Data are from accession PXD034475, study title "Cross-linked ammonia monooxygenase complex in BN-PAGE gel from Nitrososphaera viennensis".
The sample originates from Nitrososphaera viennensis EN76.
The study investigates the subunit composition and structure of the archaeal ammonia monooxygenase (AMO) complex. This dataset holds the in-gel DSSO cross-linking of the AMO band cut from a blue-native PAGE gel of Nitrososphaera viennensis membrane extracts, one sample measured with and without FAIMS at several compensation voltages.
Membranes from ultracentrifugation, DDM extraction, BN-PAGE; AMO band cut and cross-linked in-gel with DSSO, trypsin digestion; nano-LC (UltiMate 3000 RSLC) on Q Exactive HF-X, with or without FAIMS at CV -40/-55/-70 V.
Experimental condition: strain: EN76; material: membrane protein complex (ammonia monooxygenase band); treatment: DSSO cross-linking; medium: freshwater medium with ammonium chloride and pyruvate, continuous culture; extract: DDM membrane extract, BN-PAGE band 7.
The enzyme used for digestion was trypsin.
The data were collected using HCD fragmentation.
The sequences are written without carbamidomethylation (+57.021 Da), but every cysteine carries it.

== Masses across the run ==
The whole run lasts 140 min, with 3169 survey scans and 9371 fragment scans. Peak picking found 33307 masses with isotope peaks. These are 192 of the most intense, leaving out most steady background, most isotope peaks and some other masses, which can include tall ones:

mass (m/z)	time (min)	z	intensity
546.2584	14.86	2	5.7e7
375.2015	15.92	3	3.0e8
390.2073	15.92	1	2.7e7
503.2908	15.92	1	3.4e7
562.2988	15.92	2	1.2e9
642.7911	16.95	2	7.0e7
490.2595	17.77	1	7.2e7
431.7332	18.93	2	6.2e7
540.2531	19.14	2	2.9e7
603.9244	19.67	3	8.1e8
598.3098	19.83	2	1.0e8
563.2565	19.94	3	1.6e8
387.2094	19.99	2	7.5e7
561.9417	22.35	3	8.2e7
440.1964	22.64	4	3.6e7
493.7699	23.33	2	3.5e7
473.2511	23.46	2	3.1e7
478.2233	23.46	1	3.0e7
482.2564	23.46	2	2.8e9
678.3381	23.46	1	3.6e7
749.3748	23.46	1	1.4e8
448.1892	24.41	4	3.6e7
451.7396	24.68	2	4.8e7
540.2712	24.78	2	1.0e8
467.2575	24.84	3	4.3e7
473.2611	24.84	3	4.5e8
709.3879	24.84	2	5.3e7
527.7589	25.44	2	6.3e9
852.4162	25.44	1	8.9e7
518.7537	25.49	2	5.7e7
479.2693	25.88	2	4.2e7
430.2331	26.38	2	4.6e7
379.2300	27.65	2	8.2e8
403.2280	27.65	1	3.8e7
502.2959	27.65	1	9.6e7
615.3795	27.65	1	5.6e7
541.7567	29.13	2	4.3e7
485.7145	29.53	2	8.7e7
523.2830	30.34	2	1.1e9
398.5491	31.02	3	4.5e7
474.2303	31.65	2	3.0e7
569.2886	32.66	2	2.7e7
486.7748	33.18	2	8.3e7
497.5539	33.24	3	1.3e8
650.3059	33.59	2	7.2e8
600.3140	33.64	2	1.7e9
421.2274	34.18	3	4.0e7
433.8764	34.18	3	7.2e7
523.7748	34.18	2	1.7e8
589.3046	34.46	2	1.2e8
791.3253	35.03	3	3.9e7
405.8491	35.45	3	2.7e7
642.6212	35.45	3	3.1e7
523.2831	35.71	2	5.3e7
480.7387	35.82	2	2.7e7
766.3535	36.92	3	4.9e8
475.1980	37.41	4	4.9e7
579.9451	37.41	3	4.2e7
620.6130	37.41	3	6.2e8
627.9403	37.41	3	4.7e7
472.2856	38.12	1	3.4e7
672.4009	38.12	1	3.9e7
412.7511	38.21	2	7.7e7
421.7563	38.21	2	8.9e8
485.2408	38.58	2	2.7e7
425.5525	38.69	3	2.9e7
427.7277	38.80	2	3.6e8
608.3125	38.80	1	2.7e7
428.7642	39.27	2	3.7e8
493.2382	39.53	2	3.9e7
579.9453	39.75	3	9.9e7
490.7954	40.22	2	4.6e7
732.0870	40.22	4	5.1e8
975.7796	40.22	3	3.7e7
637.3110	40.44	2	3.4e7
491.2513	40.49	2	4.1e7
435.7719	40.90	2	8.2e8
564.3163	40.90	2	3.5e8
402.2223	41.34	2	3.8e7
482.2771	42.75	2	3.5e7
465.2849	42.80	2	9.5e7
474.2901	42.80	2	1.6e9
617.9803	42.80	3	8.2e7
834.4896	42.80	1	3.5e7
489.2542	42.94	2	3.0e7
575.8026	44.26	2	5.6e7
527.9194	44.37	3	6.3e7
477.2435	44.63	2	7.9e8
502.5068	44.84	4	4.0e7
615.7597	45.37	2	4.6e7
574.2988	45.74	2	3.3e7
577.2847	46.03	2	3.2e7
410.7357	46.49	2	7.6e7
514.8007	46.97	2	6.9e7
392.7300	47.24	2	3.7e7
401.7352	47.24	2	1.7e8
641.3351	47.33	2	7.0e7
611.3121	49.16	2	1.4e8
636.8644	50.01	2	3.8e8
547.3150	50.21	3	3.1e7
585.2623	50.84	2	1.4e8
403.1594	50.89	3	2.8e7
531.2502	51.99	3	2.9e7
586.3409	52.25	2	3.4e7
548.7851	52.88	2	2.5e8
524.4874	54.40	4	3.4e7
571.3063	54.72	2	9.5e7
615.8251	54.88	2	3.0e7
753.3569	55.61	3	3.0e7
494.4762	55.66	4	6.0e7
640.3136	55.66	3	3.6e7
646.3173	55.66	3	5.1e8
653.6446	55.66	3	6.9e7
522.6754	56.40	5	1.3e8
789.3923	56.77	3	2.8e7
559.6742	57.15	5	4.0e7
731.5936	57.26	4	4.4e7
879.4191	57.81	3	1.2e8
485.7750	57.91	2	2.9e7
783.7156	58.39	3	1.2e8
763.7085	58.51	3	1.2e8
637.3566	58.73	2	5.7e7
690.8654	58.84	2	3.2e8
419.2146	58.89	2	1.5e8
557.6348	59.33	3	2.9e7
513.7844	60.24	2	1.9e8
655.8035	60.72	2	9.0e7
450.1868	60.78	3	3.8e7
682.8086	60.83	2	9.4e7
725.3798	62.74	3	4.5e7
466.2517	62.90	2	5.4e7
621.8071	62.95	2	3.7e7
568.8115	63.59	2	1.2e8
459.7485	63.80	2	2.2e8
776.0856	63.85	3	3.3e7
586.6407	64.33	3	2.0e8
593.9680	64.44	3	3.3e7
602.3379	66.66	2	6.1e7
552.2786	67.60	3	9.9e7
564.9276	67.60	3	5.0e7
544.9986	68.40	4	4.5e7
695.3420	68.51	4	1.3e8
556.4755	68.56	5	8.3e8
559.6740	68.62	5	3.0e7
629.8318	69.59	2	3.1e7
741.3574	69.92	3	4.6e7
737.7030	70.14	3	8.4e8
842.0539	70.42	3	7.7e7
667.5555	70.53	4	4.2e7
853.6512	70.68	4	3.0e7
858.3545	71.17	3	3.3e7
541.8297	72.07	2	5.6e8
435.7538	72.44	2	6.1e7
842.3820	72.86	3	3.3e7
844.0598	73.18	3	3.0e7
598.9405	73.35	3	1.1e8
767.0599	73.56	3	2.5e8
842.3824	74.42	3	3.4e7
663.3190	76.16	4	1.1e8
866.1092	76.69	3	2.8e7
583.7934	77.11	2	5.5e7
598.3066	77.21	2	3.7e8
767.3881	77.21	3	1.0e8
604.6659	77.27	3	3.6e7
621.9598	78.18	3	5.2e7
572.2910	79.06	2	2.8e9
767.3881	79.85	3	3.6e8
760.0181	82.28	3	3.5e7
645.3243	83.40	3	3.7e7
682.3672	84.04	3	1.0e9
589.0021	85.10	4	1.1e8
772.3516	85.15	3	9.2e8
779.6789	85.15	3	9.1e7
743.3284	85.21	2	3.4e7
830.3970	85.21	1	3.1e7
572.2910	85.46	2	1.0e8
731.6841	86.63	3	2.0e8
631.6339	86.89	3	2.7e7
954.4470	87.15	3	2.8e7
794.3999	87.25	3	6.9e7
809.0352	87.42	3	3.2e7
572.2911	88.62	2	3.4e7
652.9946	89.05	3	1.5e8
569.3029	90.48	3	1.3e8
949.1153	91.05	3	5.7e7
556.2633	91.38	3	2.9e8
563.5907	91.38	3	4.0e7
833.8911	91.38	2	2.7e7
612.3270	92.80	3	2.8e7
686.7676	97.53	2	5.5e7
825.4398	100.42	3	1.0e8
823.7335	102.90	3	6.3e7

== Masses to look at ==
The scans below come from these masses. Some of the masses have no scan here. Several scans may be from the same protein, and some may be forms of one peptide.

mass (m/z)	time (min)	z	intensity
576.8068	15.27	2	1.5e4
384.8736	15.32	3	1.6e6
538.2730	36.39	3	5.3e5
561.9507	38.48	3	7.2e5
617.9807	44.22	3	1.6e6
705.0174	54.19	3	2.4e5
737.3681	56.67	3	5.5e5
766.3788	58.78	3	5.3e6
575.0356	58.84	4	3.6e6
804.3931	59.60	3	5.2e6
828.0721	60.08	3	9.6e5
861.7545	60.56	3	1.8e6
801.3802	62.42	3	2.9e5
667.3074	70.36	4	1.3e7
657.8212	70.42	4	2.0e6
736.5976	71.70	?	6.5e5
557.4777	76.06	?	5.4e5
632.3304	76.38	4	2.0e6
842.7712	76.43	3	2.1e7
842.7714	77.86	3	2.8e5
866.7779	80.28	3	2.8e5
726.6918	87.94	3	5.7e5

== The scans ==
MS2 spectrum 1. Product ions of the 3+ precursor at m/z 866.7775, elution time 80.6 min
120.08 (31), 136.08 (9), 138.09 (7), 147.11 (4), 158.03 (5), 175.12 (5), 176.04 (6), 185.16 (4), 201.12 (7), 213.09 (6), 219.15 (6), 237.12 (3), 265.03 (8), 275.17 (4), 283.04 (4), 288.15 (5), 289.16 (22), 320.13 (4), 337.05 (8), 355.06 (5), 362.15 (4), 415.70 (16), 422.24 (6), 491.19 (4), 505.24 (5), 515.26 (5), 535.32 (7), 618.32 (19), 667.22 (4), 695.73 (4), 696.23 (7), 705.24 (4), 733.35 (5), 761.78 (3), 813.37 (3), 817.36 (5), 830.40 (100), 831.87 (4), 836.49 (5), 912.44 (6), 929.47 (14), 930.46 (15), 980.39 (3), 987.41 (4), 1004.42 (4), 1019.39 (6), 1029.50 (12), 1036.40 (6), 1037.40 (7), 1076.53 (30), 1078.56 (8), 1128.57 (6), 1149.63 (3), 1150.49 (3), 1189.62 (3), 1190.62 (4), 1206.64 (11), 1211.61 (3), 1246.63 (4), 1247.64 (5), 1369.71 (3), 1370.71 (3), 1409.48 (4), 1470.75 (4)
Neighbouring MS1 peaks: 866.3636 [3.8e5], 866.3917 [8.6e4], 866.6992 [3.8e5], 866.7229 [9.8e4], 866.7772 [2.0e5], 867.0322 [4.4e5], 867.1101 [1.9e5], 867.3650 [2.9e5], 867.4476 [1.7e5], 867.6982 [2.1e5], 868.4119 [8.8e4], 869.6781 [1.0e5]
Candidate sequences:
1. ELK(lac)DGDSIVVTYGGQQSTILFQK (very low)
Source protein: Uncharacterized protein (NVIE_016740, A0A060HS03), if the peptide is right
Identified fragments:
imm F 120.08
imm Y 136.08
y2^2 138.09
y1 147.11
y2 275.17
y3 422.24
b9^2 515.26
y4 535.32
b7 817.36
y7 836.49
b8-H2O 912.44
b9 1029.50
b10 1128.57
y10 1149.63
y11-NH3 1189.62
y11-NH3 iso1 1190.62
y11 1206.64
b11-H2O 1211.61
y12 1369.71
y12 iso1 1370.71
y13 1470.75

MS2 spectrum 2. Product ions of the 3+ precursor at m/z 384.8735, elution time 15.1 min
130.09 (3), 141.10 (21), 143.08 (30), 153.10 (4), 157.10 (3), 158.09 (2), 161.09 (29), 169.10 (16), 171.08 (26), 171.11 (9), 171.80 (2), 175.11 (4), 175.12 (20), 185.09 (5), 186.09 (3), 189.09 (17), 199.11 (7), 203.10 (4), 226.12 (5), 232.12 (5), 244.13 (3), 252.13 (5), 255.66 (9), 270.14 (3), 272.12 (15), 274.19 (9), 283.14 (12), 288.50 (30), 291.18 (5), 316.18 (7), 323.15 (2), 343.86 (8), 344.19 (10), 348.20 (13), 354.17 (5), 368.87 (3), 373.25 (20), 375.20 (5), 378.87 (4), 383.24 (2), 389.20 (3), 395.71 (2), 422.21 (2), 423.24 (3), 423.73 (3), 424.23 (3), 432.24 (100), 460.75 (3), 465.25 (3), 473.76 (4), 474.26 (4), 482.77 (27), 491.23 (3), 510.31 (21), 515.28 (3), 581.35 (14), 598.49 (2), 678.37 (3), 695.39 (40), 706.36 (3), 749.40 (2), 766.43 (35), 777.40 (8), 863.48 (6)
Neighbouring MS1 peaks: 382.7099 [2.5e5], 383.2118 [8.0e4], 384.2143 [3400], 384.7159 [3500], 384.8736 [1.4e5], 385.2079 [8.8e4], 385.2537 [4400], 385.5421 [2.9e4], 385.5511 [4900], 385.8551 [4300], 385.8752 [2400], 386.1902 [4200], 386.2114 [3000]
Candidate sequences:
1. STTPANAHVVR (very high)
Source protein: Uncharacterized protein (NVIE_016740, A0A060HS03)
Identified fragments:
int. PA-CO 141.10
y1-NH3 158.09
a2 161.09
int. PA 169.10
b2-H2O 171.08
int. TP-CO 171.11
int. TT-CO 175.11
y1 175.12
int. TT-H2O 185.09
int. AN 186.09
b2 189.09
int. TP 199.11
int. TT 203.10
int. TPA-H2O 252.13
y4^2 255.66
int. TPA 270.14
b3-H2O 272.12
y2 274.19
int. PAN 283.14
y8^3 288.50
y5^2 291.18
int. NAH 323.15
y6^2 348.20
int. PANA 354.17
y3 373.25
y7-NH3^2 375.20
parent-H2O^3 378.87
int. NAHV 422.21
y8-NH3^2 423.73
y8-NH3^2 iso1 424.23
y8^2 432.24
y9-H2O^2 473.76
y9-NH3^2 474.26
y9^2 482.77
int. PANAH 491.23
y4 510.31
y5 581.35
y6-NH3 678.37
y6 695.39
y7-NH3 749.40
y7 766.43
y8 863.48

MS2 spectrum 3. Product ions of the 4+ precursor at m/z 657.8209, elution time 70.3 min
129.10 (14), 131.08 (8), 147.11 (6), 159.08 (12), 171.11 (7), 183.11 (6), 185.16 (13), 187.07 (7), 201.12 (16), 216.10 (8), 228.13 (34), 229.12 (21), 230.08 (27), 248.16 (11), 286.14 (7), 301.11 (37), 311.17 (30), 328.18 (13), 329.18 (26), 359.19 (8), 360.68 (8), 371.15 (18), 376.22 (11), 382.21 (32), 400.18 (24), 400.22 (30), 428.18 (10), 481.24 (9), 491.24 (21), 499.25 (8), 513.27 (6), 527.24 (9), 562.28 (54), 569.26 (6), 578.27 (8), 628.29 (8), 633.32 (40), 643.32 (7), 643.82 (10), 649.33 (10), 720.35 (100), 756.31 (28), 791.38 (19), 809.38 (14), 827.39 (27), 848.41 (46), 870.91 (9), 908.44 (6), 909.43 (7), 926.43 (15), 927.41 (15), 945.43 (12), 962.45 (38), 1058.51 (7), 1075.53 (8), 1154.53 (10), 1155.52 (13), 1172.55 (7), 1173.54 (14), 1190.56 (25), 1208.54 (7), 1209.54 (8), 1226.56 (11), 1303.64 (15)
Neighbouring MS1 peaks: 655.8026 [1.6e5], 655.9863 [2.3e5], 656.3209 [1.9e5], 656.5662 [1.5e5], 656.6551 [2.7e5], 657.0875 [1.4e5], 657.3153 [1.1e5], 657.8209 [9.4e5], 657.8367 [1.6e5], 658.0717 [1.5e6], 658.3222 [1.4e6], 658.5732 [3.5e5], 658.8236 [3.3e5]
Candidate sequences:
1. INTAPTGDGVNDAVIDLNGASAADQTK (very high)
Source protein: Uncharacterized protein (NVIE_016740, A0A060HS03)
Identified fragments:
y1-H2O 129.10
int. TG-CO 131.08
y1 147.11
int. TG 159.08
int. AV 171.11
int. DA 187.07
int. ID-CO 201.12
int. NT 216.10
b2 228.13
int. ID 229.12
int. ND 230.08
y2 248.16
int. DAV 286.14
int. NDA 301.11
b3-H2O 311.17
int. VID 328.18
b3 329.18
y3-NH3 359.19
y7^2 360.68
int. PTGD 371.15
y3 376.22
b4-H2O 382.21
int. VNDA 400.18
b4 400.22
int. PTGDG 428.18
y4 491.24
int. PTGDGV 527.24
y5 562.28
y6 633.32
y13-H2O^2 643.32
y13-NH3^2 643.82
y7 720.35
y8 791.38
b9-H2O 809.38
b9 827.39
y9 848.41
b10-H2O 908.44
b10-NH3 909.43
y10-NH3 945.43
y10 962.45
y11-NH3 1058.51
y11 1075.53
b12 1155.52
y12-H2O 1172.55
y12-NH3 1173.54
y12 1190.56
b13-H2O 1208.54
b13-NH3 1209.54
b13 1226.56
y13 1303.64

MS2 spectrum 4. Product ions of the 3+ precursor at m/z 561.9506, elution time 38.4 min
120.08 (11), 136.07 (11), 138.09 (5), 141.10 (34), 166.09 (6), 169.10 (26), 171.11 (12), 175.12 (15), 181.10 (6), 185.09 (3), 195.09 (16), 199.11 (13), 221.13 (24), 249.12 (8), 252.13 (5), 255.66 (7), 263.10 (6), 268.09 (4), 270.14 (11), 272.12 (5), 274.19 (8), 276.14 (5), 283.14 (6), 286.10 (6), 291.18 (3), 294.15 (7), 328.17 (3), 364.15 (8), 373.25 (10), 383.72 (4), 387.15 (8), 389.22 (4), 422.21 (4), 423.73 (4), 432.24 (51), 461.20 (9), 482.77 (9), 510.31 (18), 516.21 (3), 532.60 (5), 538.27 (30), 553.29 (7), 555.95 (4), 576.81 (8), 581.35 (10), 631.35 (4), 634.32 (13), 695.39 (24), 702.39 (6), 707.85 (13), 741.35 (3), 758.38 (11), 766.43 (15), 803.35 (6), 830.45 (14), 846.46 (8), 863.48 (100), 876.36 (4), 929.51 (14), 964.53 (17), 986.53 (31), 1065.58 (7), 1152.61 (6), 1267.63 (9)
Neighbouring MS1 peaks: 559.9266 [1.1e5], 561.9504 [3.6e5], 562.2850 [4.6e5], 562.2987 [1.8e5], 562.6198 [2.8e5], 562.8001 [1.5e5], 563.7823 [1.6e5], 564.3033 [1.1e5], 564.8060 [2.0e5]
Against scan 2, the neutral mass is about 531.23 Da heavier. Recurring here: that scan's y4^2, y5, y5^2, y6, y7, y8, y8^2 and y9^2.
Candidate sequences:
1. APTFDSTTPANAHVVR (very high)
Source protein: Uncharacterized protein (NVIE_016740, A0A060HS03)
Identified fragments:
imm F 120.08
a2 141.10
b2 169.10
int. PT-CO 171.11
y1 175.12
int. PT-H2O 181.10
int. PT 199.11
int. TF-CO 221.13
int. TF 249.12
b3-H2O 252.13
y4^2 255.66
int. FD 263.10
b3 270.14
y2 274.19
int. PAN 283.14
y5^2 291.18
int. TFD 364.15
y3 373.25
y7^2 383.72
int. NAHV 422.21
y8-NH3^2 423.73
y8^2 432.24
int. PTFD 461.20
y9^2 482.77
y4 510.31
y15^3 538.27
parent-H2O^3 555.95
y11^2 576.81
y5 581.35
y12^2 634.32
y6 695.39
y13^2 707.85
y14^2 758.38
y7 766.43
b8-H2O 803.35
y8-NH3 846.46
y8 863.48
y9 964.53
y10 1065.58
y11 1152.61
y12 1267.63

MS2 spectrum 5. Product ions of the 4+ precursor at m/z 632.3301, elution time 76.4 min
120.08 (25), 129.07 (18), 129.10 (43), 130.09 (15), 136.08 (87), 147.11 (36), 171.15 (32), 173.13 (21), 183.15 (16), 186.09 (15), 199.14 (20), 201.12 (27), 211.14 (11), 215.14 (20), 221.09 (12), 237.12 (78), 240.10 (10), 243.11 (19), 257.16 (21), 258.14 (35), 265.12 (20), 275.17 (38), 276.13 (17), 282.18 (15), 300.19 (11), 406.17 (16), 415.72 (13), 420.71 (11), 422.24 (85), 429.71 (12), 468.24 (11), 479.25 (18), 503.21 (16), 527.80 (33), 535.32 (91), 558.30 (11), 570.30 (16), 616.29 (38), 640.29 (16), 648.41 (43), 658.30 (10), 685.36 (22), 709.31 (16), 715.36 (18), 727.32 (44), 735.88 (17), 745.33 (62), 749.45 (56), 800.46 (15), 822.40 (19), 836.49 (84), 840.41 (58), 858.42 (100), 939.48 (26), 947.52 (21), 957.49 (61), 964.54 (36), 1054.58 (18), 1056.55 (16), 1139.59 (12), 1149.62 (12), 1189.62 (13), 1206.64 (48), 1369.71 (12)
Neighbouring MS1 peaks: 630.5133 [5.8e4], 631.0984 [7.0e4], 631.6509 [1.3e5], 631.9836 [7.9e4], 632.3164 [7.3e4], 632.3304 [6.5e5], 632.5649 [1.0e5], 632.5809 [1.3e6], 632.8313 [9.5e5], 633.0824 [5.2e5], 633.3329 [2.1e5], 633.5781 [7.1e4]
Candidate sequences:
1. ELKDGDSIVVTYGGQQSTILFQK (very high)
Source protein: Uncharacterized protein (NVIE_016740, A0A060HS03)
Identified fragments:
imm F 120.08
y1-H2O 129.10
y1-NH3 130.09
imm Y 136.08
y1 147.11
int. VV-CO 171.15
int. SI-CO 173.13
int. GQ 186.09
int. VV 199.14
int. SI 201.12
a2 215.14
int. YG 221.09
int. TY-CO 237.12
int. GGQ 243.11
y2-H2O 257.16
y2-NH3 258.14
int. TY 265.12
y2 275.17
int. FQ 276.13
int. SIV-H2O 282.18
int. SIV 300.19
int. YGGQ 406.17
b8-H2O^2 420.71
y3 422.24
b8^2 429.71
b4-H2O 468.24
b9^2 479.25
y4 535.32
b11-H2O^2 570.30
b6-H2O 640.29
y5 648.41
b6 658.30
y12^2 685.36
b7-H2O 727.32
y13^2 735.88
b7 745.33
y6 749.45
y7 836.49
b8-H2O 840.41
b8 858.42
b9-H2O 939.48
y8-NH3 947.52
b9 957.49
y8 964.54
b10 1056.55
b11-H2O 1139.59
y10 1149.62
y11-NH3 1189.62
y11 1206.64
y12 1369.71

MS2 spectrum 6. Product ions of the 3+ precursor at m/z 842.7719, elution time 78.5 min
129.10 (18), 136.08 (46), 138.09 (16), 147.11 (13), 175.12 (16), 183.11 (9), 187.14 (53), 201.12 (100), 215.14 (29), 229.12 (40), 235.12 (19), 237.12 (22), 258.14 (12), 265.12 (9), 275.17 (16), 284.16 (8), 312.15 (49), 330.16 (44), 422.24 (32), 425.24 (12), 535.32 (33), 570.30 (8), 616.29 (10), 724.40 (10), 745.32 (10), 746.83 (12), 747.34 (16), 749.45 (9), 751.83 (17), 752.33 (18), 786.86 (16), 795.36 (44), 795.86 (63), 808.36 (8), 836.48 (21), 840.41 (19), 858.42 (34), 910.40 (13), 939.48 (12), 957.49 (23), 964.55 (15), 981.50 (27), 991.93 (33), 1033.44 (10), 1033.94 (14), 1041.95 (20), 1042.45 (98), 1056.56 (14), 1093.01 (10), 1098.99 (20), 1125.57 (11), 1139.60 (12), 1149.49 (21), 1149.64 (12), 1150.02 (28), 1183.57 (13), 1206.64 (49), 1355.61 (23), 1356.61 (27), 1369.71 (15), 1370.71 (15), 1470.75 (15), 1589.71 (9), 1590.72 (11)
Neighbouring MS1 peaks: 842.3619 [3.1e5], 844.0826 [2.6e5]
The same neutral mass as scan 5, at another charge, but 2 min later. Recurring here: scan 5's y2, y3, y4, y6, y7, y8, y11 and y12.
Candidate sequences:
1. ELKDGDSIVVTYGGQQSTILFQK (very high)
Source protein: Uncharacterized protein (NVIE_016740, A0A060HS03)
Identified fragments:
y1-H2O 129.10
imm Y 136.08
y2^2 138.09
y1 147.11
a2 215.14
b4-NH3^2 235.12
y2-NH3 258.14
y2 275.17
y3 422.24
y4 535.32
b11-H2O^2 570.30
y6 749.45
y7 836.48
b8-H2O 840.41
b8 858.42
b9-H2O 939.48
b9 957.49
y8 964.55
b10 1056.56
b11-H2O 1139.60
y11 1206.64
y12 1369.71
y12 iso1 1370.71
y13 1470.75

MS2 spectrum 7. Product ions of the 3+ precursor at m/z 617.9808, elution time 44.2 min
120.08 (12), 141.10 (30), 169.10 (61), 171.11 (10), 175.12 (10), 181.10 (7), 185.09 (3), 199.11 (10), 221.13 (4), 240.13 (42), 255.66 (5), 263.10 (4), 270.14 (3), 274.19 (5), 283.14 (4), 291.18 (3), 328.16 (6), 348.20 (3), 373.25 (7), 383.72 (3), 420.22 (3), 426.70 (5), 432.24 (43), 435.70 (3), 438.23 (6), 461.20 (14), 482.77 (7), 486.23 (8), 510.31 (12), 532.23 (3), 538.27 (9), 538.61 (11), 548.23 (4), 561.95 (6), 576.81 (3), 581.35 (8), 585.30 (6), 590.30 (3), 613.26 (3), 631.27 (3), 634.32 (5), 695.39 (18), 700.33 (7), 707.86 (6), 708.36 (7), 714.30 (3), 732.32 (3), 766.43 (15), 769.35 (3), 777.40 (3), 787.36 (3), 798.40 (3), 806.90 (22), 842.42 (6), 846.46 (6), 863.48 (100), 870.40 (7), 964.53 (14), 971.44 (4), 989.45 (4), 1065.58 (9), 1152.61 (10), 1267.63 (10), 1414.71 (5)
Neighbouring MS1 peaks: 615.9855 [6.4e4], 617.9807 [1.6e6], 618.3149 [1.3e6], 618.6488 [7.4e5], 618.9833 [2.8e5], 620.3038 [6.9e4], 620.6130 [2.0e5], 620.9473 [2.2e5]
Against scan 4, this peptide measures about 168.09 Da heavier. The peaks in common include scan 4's y9^2, y10, y11, y11^2, y12, y12^2, y13^2 and y15^3. Moved by the same mass, divided by the ion's charge: scan 4's b3 to 438.23 (b5 here), y14^2 to 842.42 (y16^2 here).
Candidate sequences:
1. PAAPTFDSTTPANAHVVR (very high)
Source protein: Uncharacterized protein (NVIE_016740, A0A060HS03)
Identified fragments:
imm F 120.08
a2 141.10
b2 169.10
int. PT-CO 171.11
y1 175.12
int. PT-H2O 181.10
int. PT 199.11
b3 240.13
y4^2 255.66
int. FD 263.10
int. APT 270.14
y2 274.19
int. PAN 283.14
y5^2 291.18
y6^2 348.20
y3 373.25
y7^2 383.72
b5-H2O 420.22
y8^2 432.24
b5 438.23
int. PTFD 461.20
y9^2 482.77
y4 510.31
y15^3 538.27
y15^3 iso1 538.61
int. PTFDS 548.23
y16^3 561.95
y11^2 576.81
y5 581.35
b6 585.30
int. PANAHV 590.30
y12^2 634.32
y6 695.39
b7 700.33
y13^2 707.86
y13^2 iso1 708.36
y7 766.43
b8-H2O 769.35
b8 787.36
y15-NH3^2 798.40
y15^2 806.90
y16^2 842.42
y8-NH3 846.46
y8 863.48
b9-H2O 870.40
y9 964.53
b10-H2O 971.44
b10 989.45
y10 1065.58
y11 1152.61
y12 1267.63
y13 1414.71

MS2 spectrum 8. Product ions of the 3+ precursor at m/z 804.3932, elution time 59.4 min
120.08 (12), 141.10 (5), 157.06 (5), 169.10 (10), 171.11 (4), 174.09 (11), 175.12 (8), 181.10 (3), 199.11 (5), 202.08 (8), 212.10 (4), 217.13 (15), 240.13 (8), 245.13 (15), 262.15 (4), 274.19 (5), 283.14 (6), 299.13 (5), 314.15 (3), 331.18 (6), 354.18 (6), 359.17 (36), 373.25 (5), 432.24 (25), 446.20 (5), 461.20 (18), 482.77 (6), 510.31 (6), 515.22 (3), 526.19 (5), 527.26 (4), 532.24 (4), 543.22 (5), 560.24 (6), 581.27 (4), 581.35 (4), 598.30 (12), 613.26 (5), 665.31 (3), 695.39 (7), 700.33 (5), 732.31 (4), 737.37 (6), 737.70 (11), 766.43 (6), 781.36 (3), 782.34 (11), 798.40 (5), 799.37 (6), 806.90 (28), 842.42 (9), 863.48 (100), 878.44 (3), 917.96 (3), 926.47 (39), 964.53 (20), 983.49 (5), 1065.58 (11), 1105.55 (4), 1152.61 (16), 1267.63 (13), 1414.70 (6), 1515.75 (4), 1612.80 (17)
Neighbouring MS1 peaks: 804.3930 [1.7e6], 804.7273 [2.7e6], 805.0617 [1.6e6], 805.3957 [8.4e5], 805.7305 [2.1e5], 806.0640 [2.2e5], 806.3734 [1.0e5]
Compared with scan 7, the neutral mass is about 559.24 Da heavier. The peaks in common include scan 7's y9, y9^2, y10, y11, y12, y13, y15^2 and y16^2. Moved by the same mass: that scan's b3 to 799.37 (b8 here).
Candidate sequences:
1. NSPFNPAAPTFDSTTPANAHVVR (very high)
Source protein: Uncharacterized protein (NVIE_016740, A0A060HS03)
Identified fragments:
imm F 120.08
int. PA-CO 141.10
int. PA 169.10
int. PT-CO 171.11
a2 174.09
y1 175.12
int. PT-H2O 181.10
int. PT 199.11
b2 202.08
int. NP 212.10
int. PF-CO 217.13
int. PAA 240.13
int. PF 245.13
y2 274.19
int. NPA 283.14
b3 299.13
int. NPAA 354.18
int. PFN 359.17
y3 373.25
y8^2 432.24
b4 446.20
int. PTFD 461.20
y9^2 482.77
y4 510.31
int. PFNPA 527.26
b5-NH3 543.22
b5 560.24
y5 581.35
int. PFNPAA 598.30
y6 695.39
y21^3 737.37
y21^3 iso1 737.70
y7 766.43
b8-H2O 781.36
b8-NH3 782.34
parent-H2O^3 798.40
b8 799.37
y15^2 806.90
y16^2 842.42
y8 863.48
y18-NH3^2 917.96
y18^2 926.47
y9 964.53
y19^2 983.49
y10 1065.58
y21^2 1105.55
y11 1152.61
y12 1267.63
y13 1414.70
y14 1515.75
y15 1612.80

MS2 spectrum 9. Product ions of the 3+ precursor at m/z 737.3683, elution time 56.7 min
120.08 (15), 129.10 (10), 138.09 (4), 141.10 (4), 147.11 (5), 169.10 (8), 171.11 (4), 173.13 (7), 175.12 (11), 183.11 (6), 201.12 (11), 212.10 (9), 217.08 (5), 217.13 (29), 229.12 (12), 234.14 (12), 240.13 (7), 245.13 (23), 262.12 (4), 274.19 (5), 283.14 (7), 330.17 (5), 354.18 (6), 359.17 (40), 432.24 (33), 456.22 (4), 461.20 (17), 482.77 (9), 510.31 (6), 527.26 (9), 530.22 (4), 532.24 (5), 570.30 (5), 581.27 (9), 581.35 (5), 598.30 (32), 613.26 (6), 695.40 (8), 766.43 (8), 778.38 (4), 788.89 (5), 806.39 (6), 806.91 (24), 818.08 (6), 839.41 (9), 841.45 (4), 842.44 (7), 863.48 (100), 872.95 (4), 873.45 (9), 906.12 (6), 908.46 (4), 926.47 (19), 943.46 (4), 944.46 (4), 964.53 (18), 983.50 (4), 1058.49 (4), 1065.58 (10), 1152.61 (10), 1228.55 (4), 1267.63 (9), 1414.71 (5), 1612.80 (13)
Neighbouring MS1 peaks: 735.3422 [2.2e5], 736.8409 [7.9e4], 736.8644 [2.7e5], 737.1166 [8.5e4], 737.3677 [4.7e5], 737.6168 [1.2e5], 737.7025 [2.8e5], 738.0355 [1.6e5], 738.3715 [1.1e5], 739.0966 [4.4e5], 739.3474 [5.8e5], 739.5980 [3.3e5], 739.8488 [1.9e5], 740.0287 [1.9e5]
Compared with scan 8, the neutral mass is about 201.07 Da lighter. Recurring here: scan 8's y10, y11, y12, y13, y15, y15^2, y18^2 and y19^2. Moved by the same mass: scan 8's b4 to 245.13 (b2 here), b5 to 359.17 (b3 here), b8 to 598.30 (b6 here).
Candidate sequences:
1. PFNPAAPTFDSTTPANAHVVR (very high)
Source protein: Uncharacterized protein (NVIE_016740, A0A060HS03)
Identified fragments:
imm F 120.08
int. PA-CO 141.10
int. PA 169.10
y1 175.12
int. NP 212.10
a2 217.13
int. PAA 240.13
b2 245.13
int. FN 262.12
y2 274.19
int. NPA 283.14
int. NPAA 354.18
b3 359.17
y8^2 432.24
b4 456.22
int. PTFD 461.20
y9^2 482.77
y4 510.31
b5 527.26
a6 570.30
b6-NH3 581.27
y5 581.35
b6 598.30
y6 695.40
y7 766.43
b8-H2O 778.38
y15^2 806.91
y8 863.48
y18^2 926.47
b9 943.46
y9 964.53
y19^2 983.50
b10 1058.49
y10 1065.58
y11 1152.61
b12-H2O 1228.55
y12 1267.63
y13 1414.71
y15 1612.80

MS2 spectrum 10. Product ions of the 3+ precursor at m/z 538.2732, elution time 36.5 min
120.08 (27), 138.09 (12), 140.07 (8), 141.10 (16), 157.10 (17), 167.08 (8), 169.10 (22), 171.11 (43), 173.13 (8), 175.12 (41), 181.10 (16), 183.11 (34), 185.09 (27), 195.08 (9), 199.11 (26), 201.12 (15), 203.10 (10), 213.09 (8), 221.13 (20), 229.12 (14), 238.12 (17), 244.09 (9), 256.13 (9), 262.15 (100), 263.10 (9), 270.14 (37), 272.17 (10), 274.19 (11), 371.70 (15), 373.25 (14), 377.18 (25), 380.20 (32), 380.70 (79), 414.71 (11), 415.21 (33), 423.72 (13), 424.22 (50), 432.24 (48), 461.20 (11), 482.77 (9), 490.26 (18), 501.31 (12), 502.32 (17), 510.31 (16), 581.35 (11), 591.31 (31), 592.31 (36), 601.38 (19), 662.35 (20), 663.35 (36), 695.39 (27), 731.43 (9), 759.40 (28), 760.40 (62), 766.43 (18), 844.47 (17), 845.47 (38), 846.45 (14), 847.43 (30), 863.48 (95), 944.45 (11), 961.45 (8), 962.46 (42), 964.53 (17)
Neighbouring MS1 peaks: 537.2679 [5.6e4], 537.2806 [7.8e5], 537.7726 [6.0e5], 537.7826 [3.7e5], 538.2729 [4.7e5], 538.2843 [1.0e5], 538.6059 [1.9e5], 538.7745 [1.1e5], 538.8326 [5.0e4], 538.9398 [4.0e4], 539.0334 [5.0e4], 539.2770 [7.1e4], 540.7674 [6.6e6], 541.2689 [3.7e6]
Compared with scan 4, the neutral mass is about 71.03 Da lighter. Recurring here: that scan's y4, y5, y6, y7, y8, y8^2, y9 and y9^2. Moved by the same mass: that scan's b3 to 199.11 (b2 here).
Candidate sequences:
1. PTFDSTTPANAHVVR (very high)
Source protein: Uncharacterized protein (NVIE_016740, A0A060HS03)
Identified fragments:
imm F 120.08
a2 171.11
y1 175.12
b2-H2O 181.10
b2 199.11
int. TPA 270.14
y2 274.19
y3 373.25
y8^2 432.24
b4 461.20
y9^2 482.77
y4 510.31
y5 581.35
y6 695.39
y7 766.43
y8 863.48
y9 964.53

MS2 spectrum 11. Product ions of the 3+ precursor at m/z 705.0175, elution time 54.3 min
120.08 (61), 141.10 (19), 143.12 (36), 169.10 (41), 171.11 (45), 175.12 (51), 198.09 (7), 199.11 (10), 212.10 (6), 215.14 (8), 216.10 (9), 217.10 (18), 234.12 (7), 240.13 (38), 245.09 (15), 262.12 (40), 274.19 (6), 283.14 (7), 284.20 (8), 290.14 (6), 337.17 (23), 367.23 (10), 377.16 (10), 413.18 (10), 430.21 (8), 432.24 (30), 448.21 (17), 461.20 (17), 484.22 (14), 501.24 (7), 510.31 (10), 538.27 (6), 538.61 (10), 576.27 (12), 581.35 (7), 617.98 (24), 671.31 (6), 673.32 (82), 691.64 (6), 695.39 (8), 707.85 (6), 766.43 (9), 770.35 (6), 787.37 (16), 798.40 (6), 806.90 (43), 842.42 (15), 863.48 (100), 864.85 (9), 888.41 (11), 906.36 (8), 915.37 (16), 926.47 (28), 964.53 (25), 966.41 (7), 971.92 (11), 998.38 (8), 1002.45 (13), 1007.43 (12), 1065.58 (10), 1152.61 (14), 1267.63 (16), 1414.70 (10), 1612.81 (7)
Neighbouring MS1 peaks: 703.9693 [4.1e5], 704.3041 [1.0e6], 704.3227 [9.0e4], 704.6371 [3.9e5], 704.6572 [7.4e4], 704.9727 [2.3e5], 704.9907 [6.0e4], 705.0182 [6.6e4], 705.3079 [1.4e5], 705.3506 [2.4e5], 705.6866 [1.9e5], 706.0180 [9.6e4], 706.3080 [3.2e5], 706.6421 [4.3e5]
Relative to scan 9, the neutral mass is about 97.05 Da lighter. Shared peaks include scan 9's y9, y10, y11, y12, y13, y15, y15^2 and y18^2. Shifted by that mass: scan 9's b3 to 262.12 (b2 here), b5 to 430.21 (b4 here), b6 to 501.24 (b5 here).
Candidate sequences:
1. FNPAAPTFDSTTPANAHVVR (very high)
Source protein: Uncharacterized protein (NVIE_016740, A0A060HS03)
Identified fragments:
imm F 120.08
int. PA-CO 141.10
int. PA 169.10
int. PT-CO 171.11
y1 175.12
int. PT 199.11
int. NP 212.10
a2 234.12
int. PAA 240.13
b2-NH3 245.09
b2 262.12
y2 274.19
int. NPA 283.14
b4-NH3 413.18
b4 430.21
y8^2 432.24
int. PTFD 461.20
b5-NH3 484.22
b5 501.24
y4 510.31
y5 581.35
y18^3 617.98
y6 695.39
y13^2 707.85
y7 766.43
y15^2 806.90
y16^2 842.42
y8 863.48
y18^2 926.47
y9 964.53
y10 1065.58
y11 1152.61
y12 1267.63
y13 1414.70
y15 1612.81

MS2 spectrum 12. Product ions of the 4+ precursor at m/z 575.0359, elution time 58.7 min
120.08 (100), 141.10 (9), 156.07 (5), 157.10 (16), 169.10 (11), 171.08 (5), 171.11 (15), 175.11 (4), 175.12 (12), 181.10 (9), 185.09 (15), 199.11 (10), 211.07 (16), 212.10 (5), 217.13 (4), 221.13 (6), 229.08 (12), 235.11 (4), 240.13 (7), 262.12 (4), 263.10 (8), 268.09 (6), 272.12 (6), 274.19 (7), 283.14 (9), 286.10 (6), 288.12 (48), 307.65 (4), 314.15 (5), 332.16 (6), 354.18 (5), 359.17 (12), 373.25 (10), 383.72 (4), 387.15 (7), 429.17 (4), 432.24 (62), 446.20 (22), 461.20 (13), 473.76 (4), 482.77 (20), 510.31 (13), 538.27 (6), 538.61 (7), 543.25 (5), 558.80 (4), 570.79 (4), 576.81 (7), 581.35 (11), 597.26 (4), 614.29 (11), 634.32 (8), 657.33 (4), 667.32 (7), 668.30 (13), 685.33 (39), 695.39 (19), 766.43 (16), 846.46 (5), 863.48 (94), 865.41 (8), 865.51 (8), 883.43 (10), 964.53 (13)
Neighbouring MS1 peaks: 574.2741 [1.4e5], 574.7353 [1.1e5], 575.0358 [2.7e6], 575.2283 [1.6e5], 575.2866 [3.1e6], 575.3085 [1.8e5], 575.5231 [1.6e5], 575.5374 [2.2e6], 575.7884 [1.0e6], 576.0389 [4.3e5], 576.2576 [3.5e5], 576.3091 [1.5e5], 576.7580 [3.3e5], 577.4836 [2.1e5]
Relative to scan 9, this peptide measures about 87.03 Da heavier. The peaks in common include scan 9's y4, y5, y6, y7, y8, y8^2, y9 and y9^2. Moved by the same mass: that scan's b2 to 332.16 (b3 here), b3 to 446.20 (b4 here), b4 to 543.25 (b5 here), b5 to 614.29 (b6 here), b6 to 685.33 (b7 here).
Candidate sequences:
1. SPFNPAAPTFDSTTPANAHVVR (very high)
Source protein: Uncharacterized protein (NVIE_016740, A0A060HS03)
Identified fragments:
imm F 120.08
int. PA-CO 141.10
a2 157.10
int. PA 169.10
int. PT-CO 171.11
y1 175.12
int. PT-H2O 181.10
b2 185.09
int. PT 199.11
int. NP 212.10
int. FD-CO 235.11
int. PAA 240.13
int. FN 262.12
int. FD 263.10
y2 274.19
int. NPA 283.14
b3-H2O 314.15
b3 332.16
int. NPAA 354.18
int. PFN 359.17
y3 373.25
y7^2 383.72
b4-NH3 429.17
y8^2 432.24
b4 446.20
int. PTFD 461.20
y9-H2O^2 473.76
y9^2 482.77
y4 510.31
y15^3 538.27
y15^3 iso1 538.61
b5 543.25
parent-NH3^4 570.79
y11^2 576.81
y5 581.35
b6-NH3 597.26
b6 614.29
y12^2 634.32
a7 657.33
b7-H2O 667.32
b7-NH3 668.30
b7 685.33
y6 695.39
y7 766.43
y8-NH3 846.46
y8 863.48
b9-H2O 865.41
b9 883.43
y9 964.53

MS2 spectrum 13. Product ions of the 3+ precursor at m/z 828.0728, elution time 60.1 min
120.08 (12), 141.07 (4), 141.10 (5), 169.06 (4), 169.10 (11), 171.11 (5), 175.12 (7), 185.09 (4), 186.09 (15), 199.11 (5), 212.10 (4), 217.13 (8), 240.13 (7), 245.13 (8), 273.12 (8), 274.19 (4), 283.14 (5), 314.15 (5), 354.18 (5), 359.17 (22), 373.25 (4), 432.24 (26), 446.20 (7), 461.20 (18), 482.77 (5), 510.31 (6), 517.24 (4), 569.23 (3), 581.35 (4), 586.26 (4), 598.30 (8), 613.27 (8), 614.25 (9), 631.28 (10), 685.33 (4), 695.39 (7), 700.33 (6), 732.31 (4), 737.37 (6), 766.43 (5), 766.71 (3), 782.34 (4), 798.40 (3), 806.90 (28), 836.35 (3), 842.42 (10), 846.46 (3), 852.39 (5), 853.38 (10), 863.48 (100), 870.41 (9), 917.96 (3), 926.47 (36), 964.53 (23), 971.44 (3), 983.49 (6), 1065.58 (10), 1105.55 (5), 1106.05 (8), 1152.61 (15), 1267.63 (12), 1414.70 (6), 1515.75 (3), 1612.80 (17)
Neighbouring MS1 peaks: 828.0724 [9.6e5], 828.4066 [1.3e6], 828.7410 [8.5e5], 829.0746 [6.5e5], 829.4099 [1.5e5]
Compared with scan 8, the neutral mass is about 71.04 Da heavier. Recurring here: scan 8's y14, y15, y15^2, y16^2, y18^2, y19^2, y21^2 and y21^3. Shifted by that mass: that scan's b2 to 273.12 (b3 here), b4 to 517.24 (b5 here), b5 to 631.28 (b6 here), b8 to 870.41 (b9 here).
Candidate sequences:
1. ANSPFNPAAPTFDSTTPANAHVVR (very high)
Source protein: Uncharacterized protein (NVIE_016740, A0A060HS03)
Identified fragments:
imm F 120.08
int. PA-CO 141.10
b2-NH3 169.06
int. PA 169.10
int. PT-CO 171.11
y1 175.12
int. SP 185.09
b2 186.09
int. PT 199.11
int. NP 212.10
int. PF-CO 217.13
int. PAA 240.13
int. PF 245.13
b3 273.12
y2 274.19
int. NPA 283.14
int. NPAA 354.18
int. PFN 359.17
y3 373.25
y8^2 432.24
int. NSPF 446.20
int. PTFD 461.20
y9^2 482.77
y4 510.31
b5 517.24
y5 581.35
int. PFNPAA 598.30
b6-H2O 613.27
b6-NH3 614.25
b6 631.28
y6 695.39
y21^3 737.37
y7 766.43
b8-NH3 782.34
y15^2 806.90
y16^2 842.42
y8-NH3 846.46
b9-H2O 852.39
b9-NH3 853.38
y8 863.48
b9 870.41
y18-NH3^2 917.96
y18^2 926.47
y9 964.53
y19^2 983.49
y10 1065.58
y21^2 1105.55
y21^2 iso1 1106.05
y11 1152.61
y12 1267.63
y13 1414.70
y14 1515.75
y15 1612.80

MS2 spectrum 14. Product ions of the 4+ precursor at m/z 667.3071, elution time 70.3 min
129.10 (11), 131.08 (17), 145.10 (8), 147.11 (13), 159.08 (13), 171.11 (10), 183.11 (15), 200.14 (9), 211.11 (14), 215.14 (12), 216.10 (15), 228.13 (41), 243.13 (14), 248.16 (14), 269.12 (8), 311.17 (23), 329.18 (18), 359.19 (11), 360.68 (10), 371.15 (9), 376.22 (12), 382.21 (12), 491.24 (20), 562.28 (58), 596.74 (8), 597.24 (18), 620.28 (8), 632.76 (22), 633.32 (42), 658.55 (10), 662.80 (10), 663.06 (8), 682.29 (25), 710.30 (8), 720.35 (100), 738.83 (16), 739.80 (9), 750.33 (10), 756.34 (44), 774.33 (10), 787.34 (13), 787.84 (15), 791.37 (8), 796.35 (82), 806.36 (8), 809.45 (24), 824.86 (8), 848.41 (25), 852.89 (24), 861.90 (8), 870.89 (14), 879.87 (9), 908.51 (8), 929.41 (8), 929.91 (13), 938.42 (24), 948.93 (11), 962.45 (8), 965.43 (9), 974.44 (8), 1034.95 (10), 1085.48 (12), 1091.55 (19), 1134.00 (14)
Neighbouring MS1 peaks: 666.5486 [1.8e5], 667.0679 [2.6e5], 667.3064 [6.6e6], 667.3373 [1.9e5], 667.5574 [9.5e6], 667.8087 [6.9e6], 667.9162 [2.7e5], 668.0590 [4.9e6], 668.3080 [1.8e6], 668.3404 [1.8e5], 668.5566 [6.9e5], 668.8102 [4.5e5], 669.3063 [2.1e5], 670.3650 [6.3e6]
Relative to scan 3, the neutral mass is about 37.94 Da heavier. Shared peaks include that scan's y3, y4, y5, y6, y7, y7^2, y9 and y10.
Candidate sequences:
1. INTAPTGDGVNDAVIDLNGASAADQTK plus a calcium ion in place of two protons (+37.947 Da), site not determined (high)
Source protein: Uncharacterized protein (NVIE_016740, A0A060HS03)
Identified fragments:
y1-H2O 129.10
int. TG-CO 131.08
y1 147.11
int. TG 159.08
int. AV 171.11
a2 200.14
b2-NH3 211.11
int. NT 216.10
b2 228.13
y2 248.16
b3-H2O 311.17
b3 329.18
y3-NH3 359.19
y7^2 360.68
int. PTGD 371.15
y3 376.22
b4-H2O 382.21
y4 491.24
y5 562.28
y6 633.32
parent-H2O^4 662.80
parent-NH3^4 663.06
y7 720.35
y9 848.41
y17^2 870.89
y19^2 948.93
y10 962.45
y21^2 1034.95
y22^2 1085.48
y23^2 1134.00

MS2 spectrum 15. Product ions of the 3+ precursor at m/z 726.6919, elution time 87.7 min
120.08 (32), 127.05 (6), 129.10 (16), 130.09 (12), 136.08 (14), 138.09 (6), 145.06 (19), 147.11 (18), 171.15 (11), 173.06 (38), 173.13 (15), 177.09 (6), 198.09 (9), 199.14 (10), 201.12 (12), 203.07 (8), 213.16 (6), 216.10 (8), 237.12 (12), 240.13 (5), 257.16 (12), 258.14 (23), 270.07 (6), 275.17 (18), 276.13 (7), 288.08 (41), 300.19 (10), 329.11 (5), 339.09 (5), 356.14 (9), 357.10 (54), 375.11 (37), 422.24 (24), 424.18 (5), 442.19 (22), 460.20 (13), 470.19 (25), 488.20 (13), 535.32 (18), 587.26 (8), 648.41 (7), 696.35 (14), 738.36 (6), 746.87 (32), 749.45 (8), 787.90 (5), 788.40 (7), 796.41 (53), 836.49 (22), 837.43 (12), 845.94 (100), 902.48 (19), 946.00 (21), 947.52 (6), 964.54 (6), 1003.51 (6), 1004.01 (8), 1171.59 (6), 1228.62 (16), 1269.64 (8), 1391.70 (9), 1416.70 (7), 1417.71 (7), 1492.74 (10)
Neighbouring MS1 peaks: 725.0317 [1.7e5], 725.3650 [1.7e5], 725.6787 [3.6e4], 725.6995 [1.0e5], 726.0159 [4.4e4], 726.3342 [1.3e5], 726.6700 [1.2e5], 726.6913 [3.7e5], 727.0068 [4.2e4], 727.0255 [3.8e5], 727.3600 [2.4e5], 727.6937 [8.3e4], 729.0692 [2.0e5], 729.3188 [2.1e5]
Candidate sequences: no reliable match

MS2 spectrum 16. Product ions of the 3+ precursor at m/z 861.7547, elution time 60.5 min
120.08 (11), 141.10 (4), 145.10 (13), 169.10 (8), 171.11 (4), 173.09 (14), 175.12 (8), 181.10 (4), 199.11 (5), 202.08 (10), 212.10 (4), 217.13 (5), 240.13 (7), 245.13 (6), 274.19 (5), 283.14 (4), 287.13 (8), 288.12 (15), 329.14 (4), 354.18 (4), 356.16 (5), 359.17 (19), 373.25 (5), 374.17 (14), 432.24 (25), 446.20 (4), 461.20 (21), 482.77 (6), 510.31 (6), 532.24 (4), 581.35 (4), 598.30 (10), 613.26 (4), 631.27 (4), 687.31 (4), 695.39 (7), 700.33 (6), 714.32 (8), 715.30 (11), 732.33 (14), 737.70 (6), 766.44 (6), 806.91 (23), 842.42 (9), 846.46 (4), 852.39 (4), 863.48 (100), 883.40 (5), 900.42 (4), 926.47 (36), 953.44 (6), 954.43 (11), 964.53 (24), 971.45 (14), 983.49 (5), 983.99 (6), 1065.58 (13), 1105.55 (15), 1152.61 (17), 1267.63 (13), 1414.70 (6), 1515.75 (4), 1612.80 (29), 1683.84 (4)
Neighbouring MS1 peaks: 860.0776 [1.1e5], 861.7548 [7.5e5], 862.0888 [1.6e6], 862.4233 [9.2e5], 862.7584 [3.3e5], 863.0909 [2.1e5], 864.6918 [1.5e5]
Relative to scan 13, the neutral mass is about 101.05 Da heavier. Recurring here: scan 13's y13, y14, y15, y15^2, y16^2, y18^2, y19^2 and y21^2. Shifted by that mass: scan 13's b2 to 287.13 (b3 here), b3 to 374.17 (b4 here), b6 to 732.33 (b7 here), b9 to 971.45 (b10 here).
Candidate sequences:
1. TANSPFNPAAPTFDSTTPANAHVVR (very high)
Source protein: Uncharacterized protein (NVIE_016740, A0A060HS03)
Identified fragments:
imm F 120.08
int. PA-CO 141.10
a2 145.10
int. PA 169.10
int. PT-CO 171.11
b2 173.09
y1 175.12
int. PT-H2O 181.10
int. PT 199.11
int. NS 202.08
int. NP 212.10
int. PF-CO 217.13
int. PAA 240.13
int. PF 245.13
y2 274.19
int. NPA 283.14
b3 287.13
int. NPAA 354.18
b4-H2O 356.16
int. PFN 359.17
y3 373.25
b4 374.17
y8^2 432.24
int. NSPF 446.20
int. PTFD 461.20
y9^2 482.77
y4 510.31
y5 581.35
int. PFNPAA 598.30
y6 695.39
b7-H2O 714.32
b7-NH3 715.30
b7 732.33
y7 766.44
y15^2 806.91
y16^2 842.42
y8-NH3 846.46
y8 863.48
b9-NH3 883.40
b9 900.42
y18^2 926.47
b10-H2O 953.44
b10-NH3 954.43
y9 964.53
b10 971.45
y19^2 983.49
y19^2 iso1 983.99
y10 1065.58
y21^2 1105.55
y11 1152.61
y12 1267.63
y13 1414.70
y14 1515.75
y15 1612.80
y16 1683.84

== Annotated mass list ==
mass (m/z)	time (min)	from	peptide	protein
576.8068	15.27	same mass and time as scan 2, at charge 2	STTPANAHVVR	Uncharacterized protein (A0A060HS03)
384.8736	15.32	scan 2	STTPANAHVVR	Uncharacterized protein (A0A060HS03)
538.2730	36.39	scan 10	PTFDSTTPANAHVVR	Uncharacterized protein (A0A060HS03)
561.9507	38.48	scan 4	APTFDSTTPANAHVVR	Uncharacterized protein (A0A060HS03)
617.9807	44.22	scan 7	PAAPTFDSTTPANAHVVR	Uncharacterized protein (A0A060HS03)
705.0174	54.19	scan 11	FNPAAPTFDSTTPANAHVVR	Uncharacterized protein (A0A060HS03)
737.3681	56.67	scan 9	PFNPAAPTFDSTTPANAHVVR	Uncharacterized protein (A0A060HS03)
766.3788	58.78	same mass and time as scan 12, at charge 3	SPFNPAAPTFDSTTPANAHVVR	Uncharacterized protein (A0A060HS03)
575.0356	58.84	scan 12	SPFNPAAPTFDSTTPANAHVVR	Uncharacterized protein (A0A060HS03)
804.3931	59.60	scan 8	NSPFNPAAPTFDSTTPANAHVVR	Uncharacterized protein (A0A060HS03)
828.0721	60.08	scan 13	ANSPFNPAAPTFDSTTPANAHVVR	Uncharacterized protein (A0A060HS03)
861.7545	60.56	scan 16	TANSPFNPAAPTFDSTTPANAHVVR	Uncharacterized protein (A0A060HS03)
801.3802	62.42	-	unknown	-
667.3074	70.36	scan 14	INTAPTGDGVNDAVIDLNGASAADQTK, carrying a calcium ion in place of two protons (+37.947 Da) at an undetermined site	Uncharacterized protein (A0A060HS03)
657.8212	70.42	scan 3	INTAPTGDGVNDAVIDLNGASAADQTK	Uncharacterized protein (A0A060HS03)
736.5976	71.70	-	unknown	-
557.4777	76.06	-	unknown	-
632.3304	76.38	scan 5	ELKDGDSIVVTYGGQQSTILFQK	Uncharacterized protein (A0A060HS03)
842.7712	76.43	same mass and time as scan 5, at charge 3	ELKDGDSIVVTYGGQQSTILFQK	Uncharacterized protein (A0A060HS03)
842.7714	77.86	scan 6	ELKDGDSIVVTYGGQQSTILFQK	Uncharacterized protein (A0A060HS03)
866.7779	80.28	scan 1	ELK(lac)DGDSIVVTYGGQQSTILFQK (only a guess)	Uncharacterized protein (A0A060HS03), if the peptide is right
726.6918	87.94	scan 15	unknown	-

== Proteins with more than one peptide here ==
- Scans 2, 3, 4, 5, 6, 7, 8, 9, 10, 11, 12, 13, 14 and 16: 12 peptides of Uncharacterized protein (NVIE_016740, A0A060HS03). These scans cover residues 116-190 of its 1202 residues. Scan 1 may belong here too.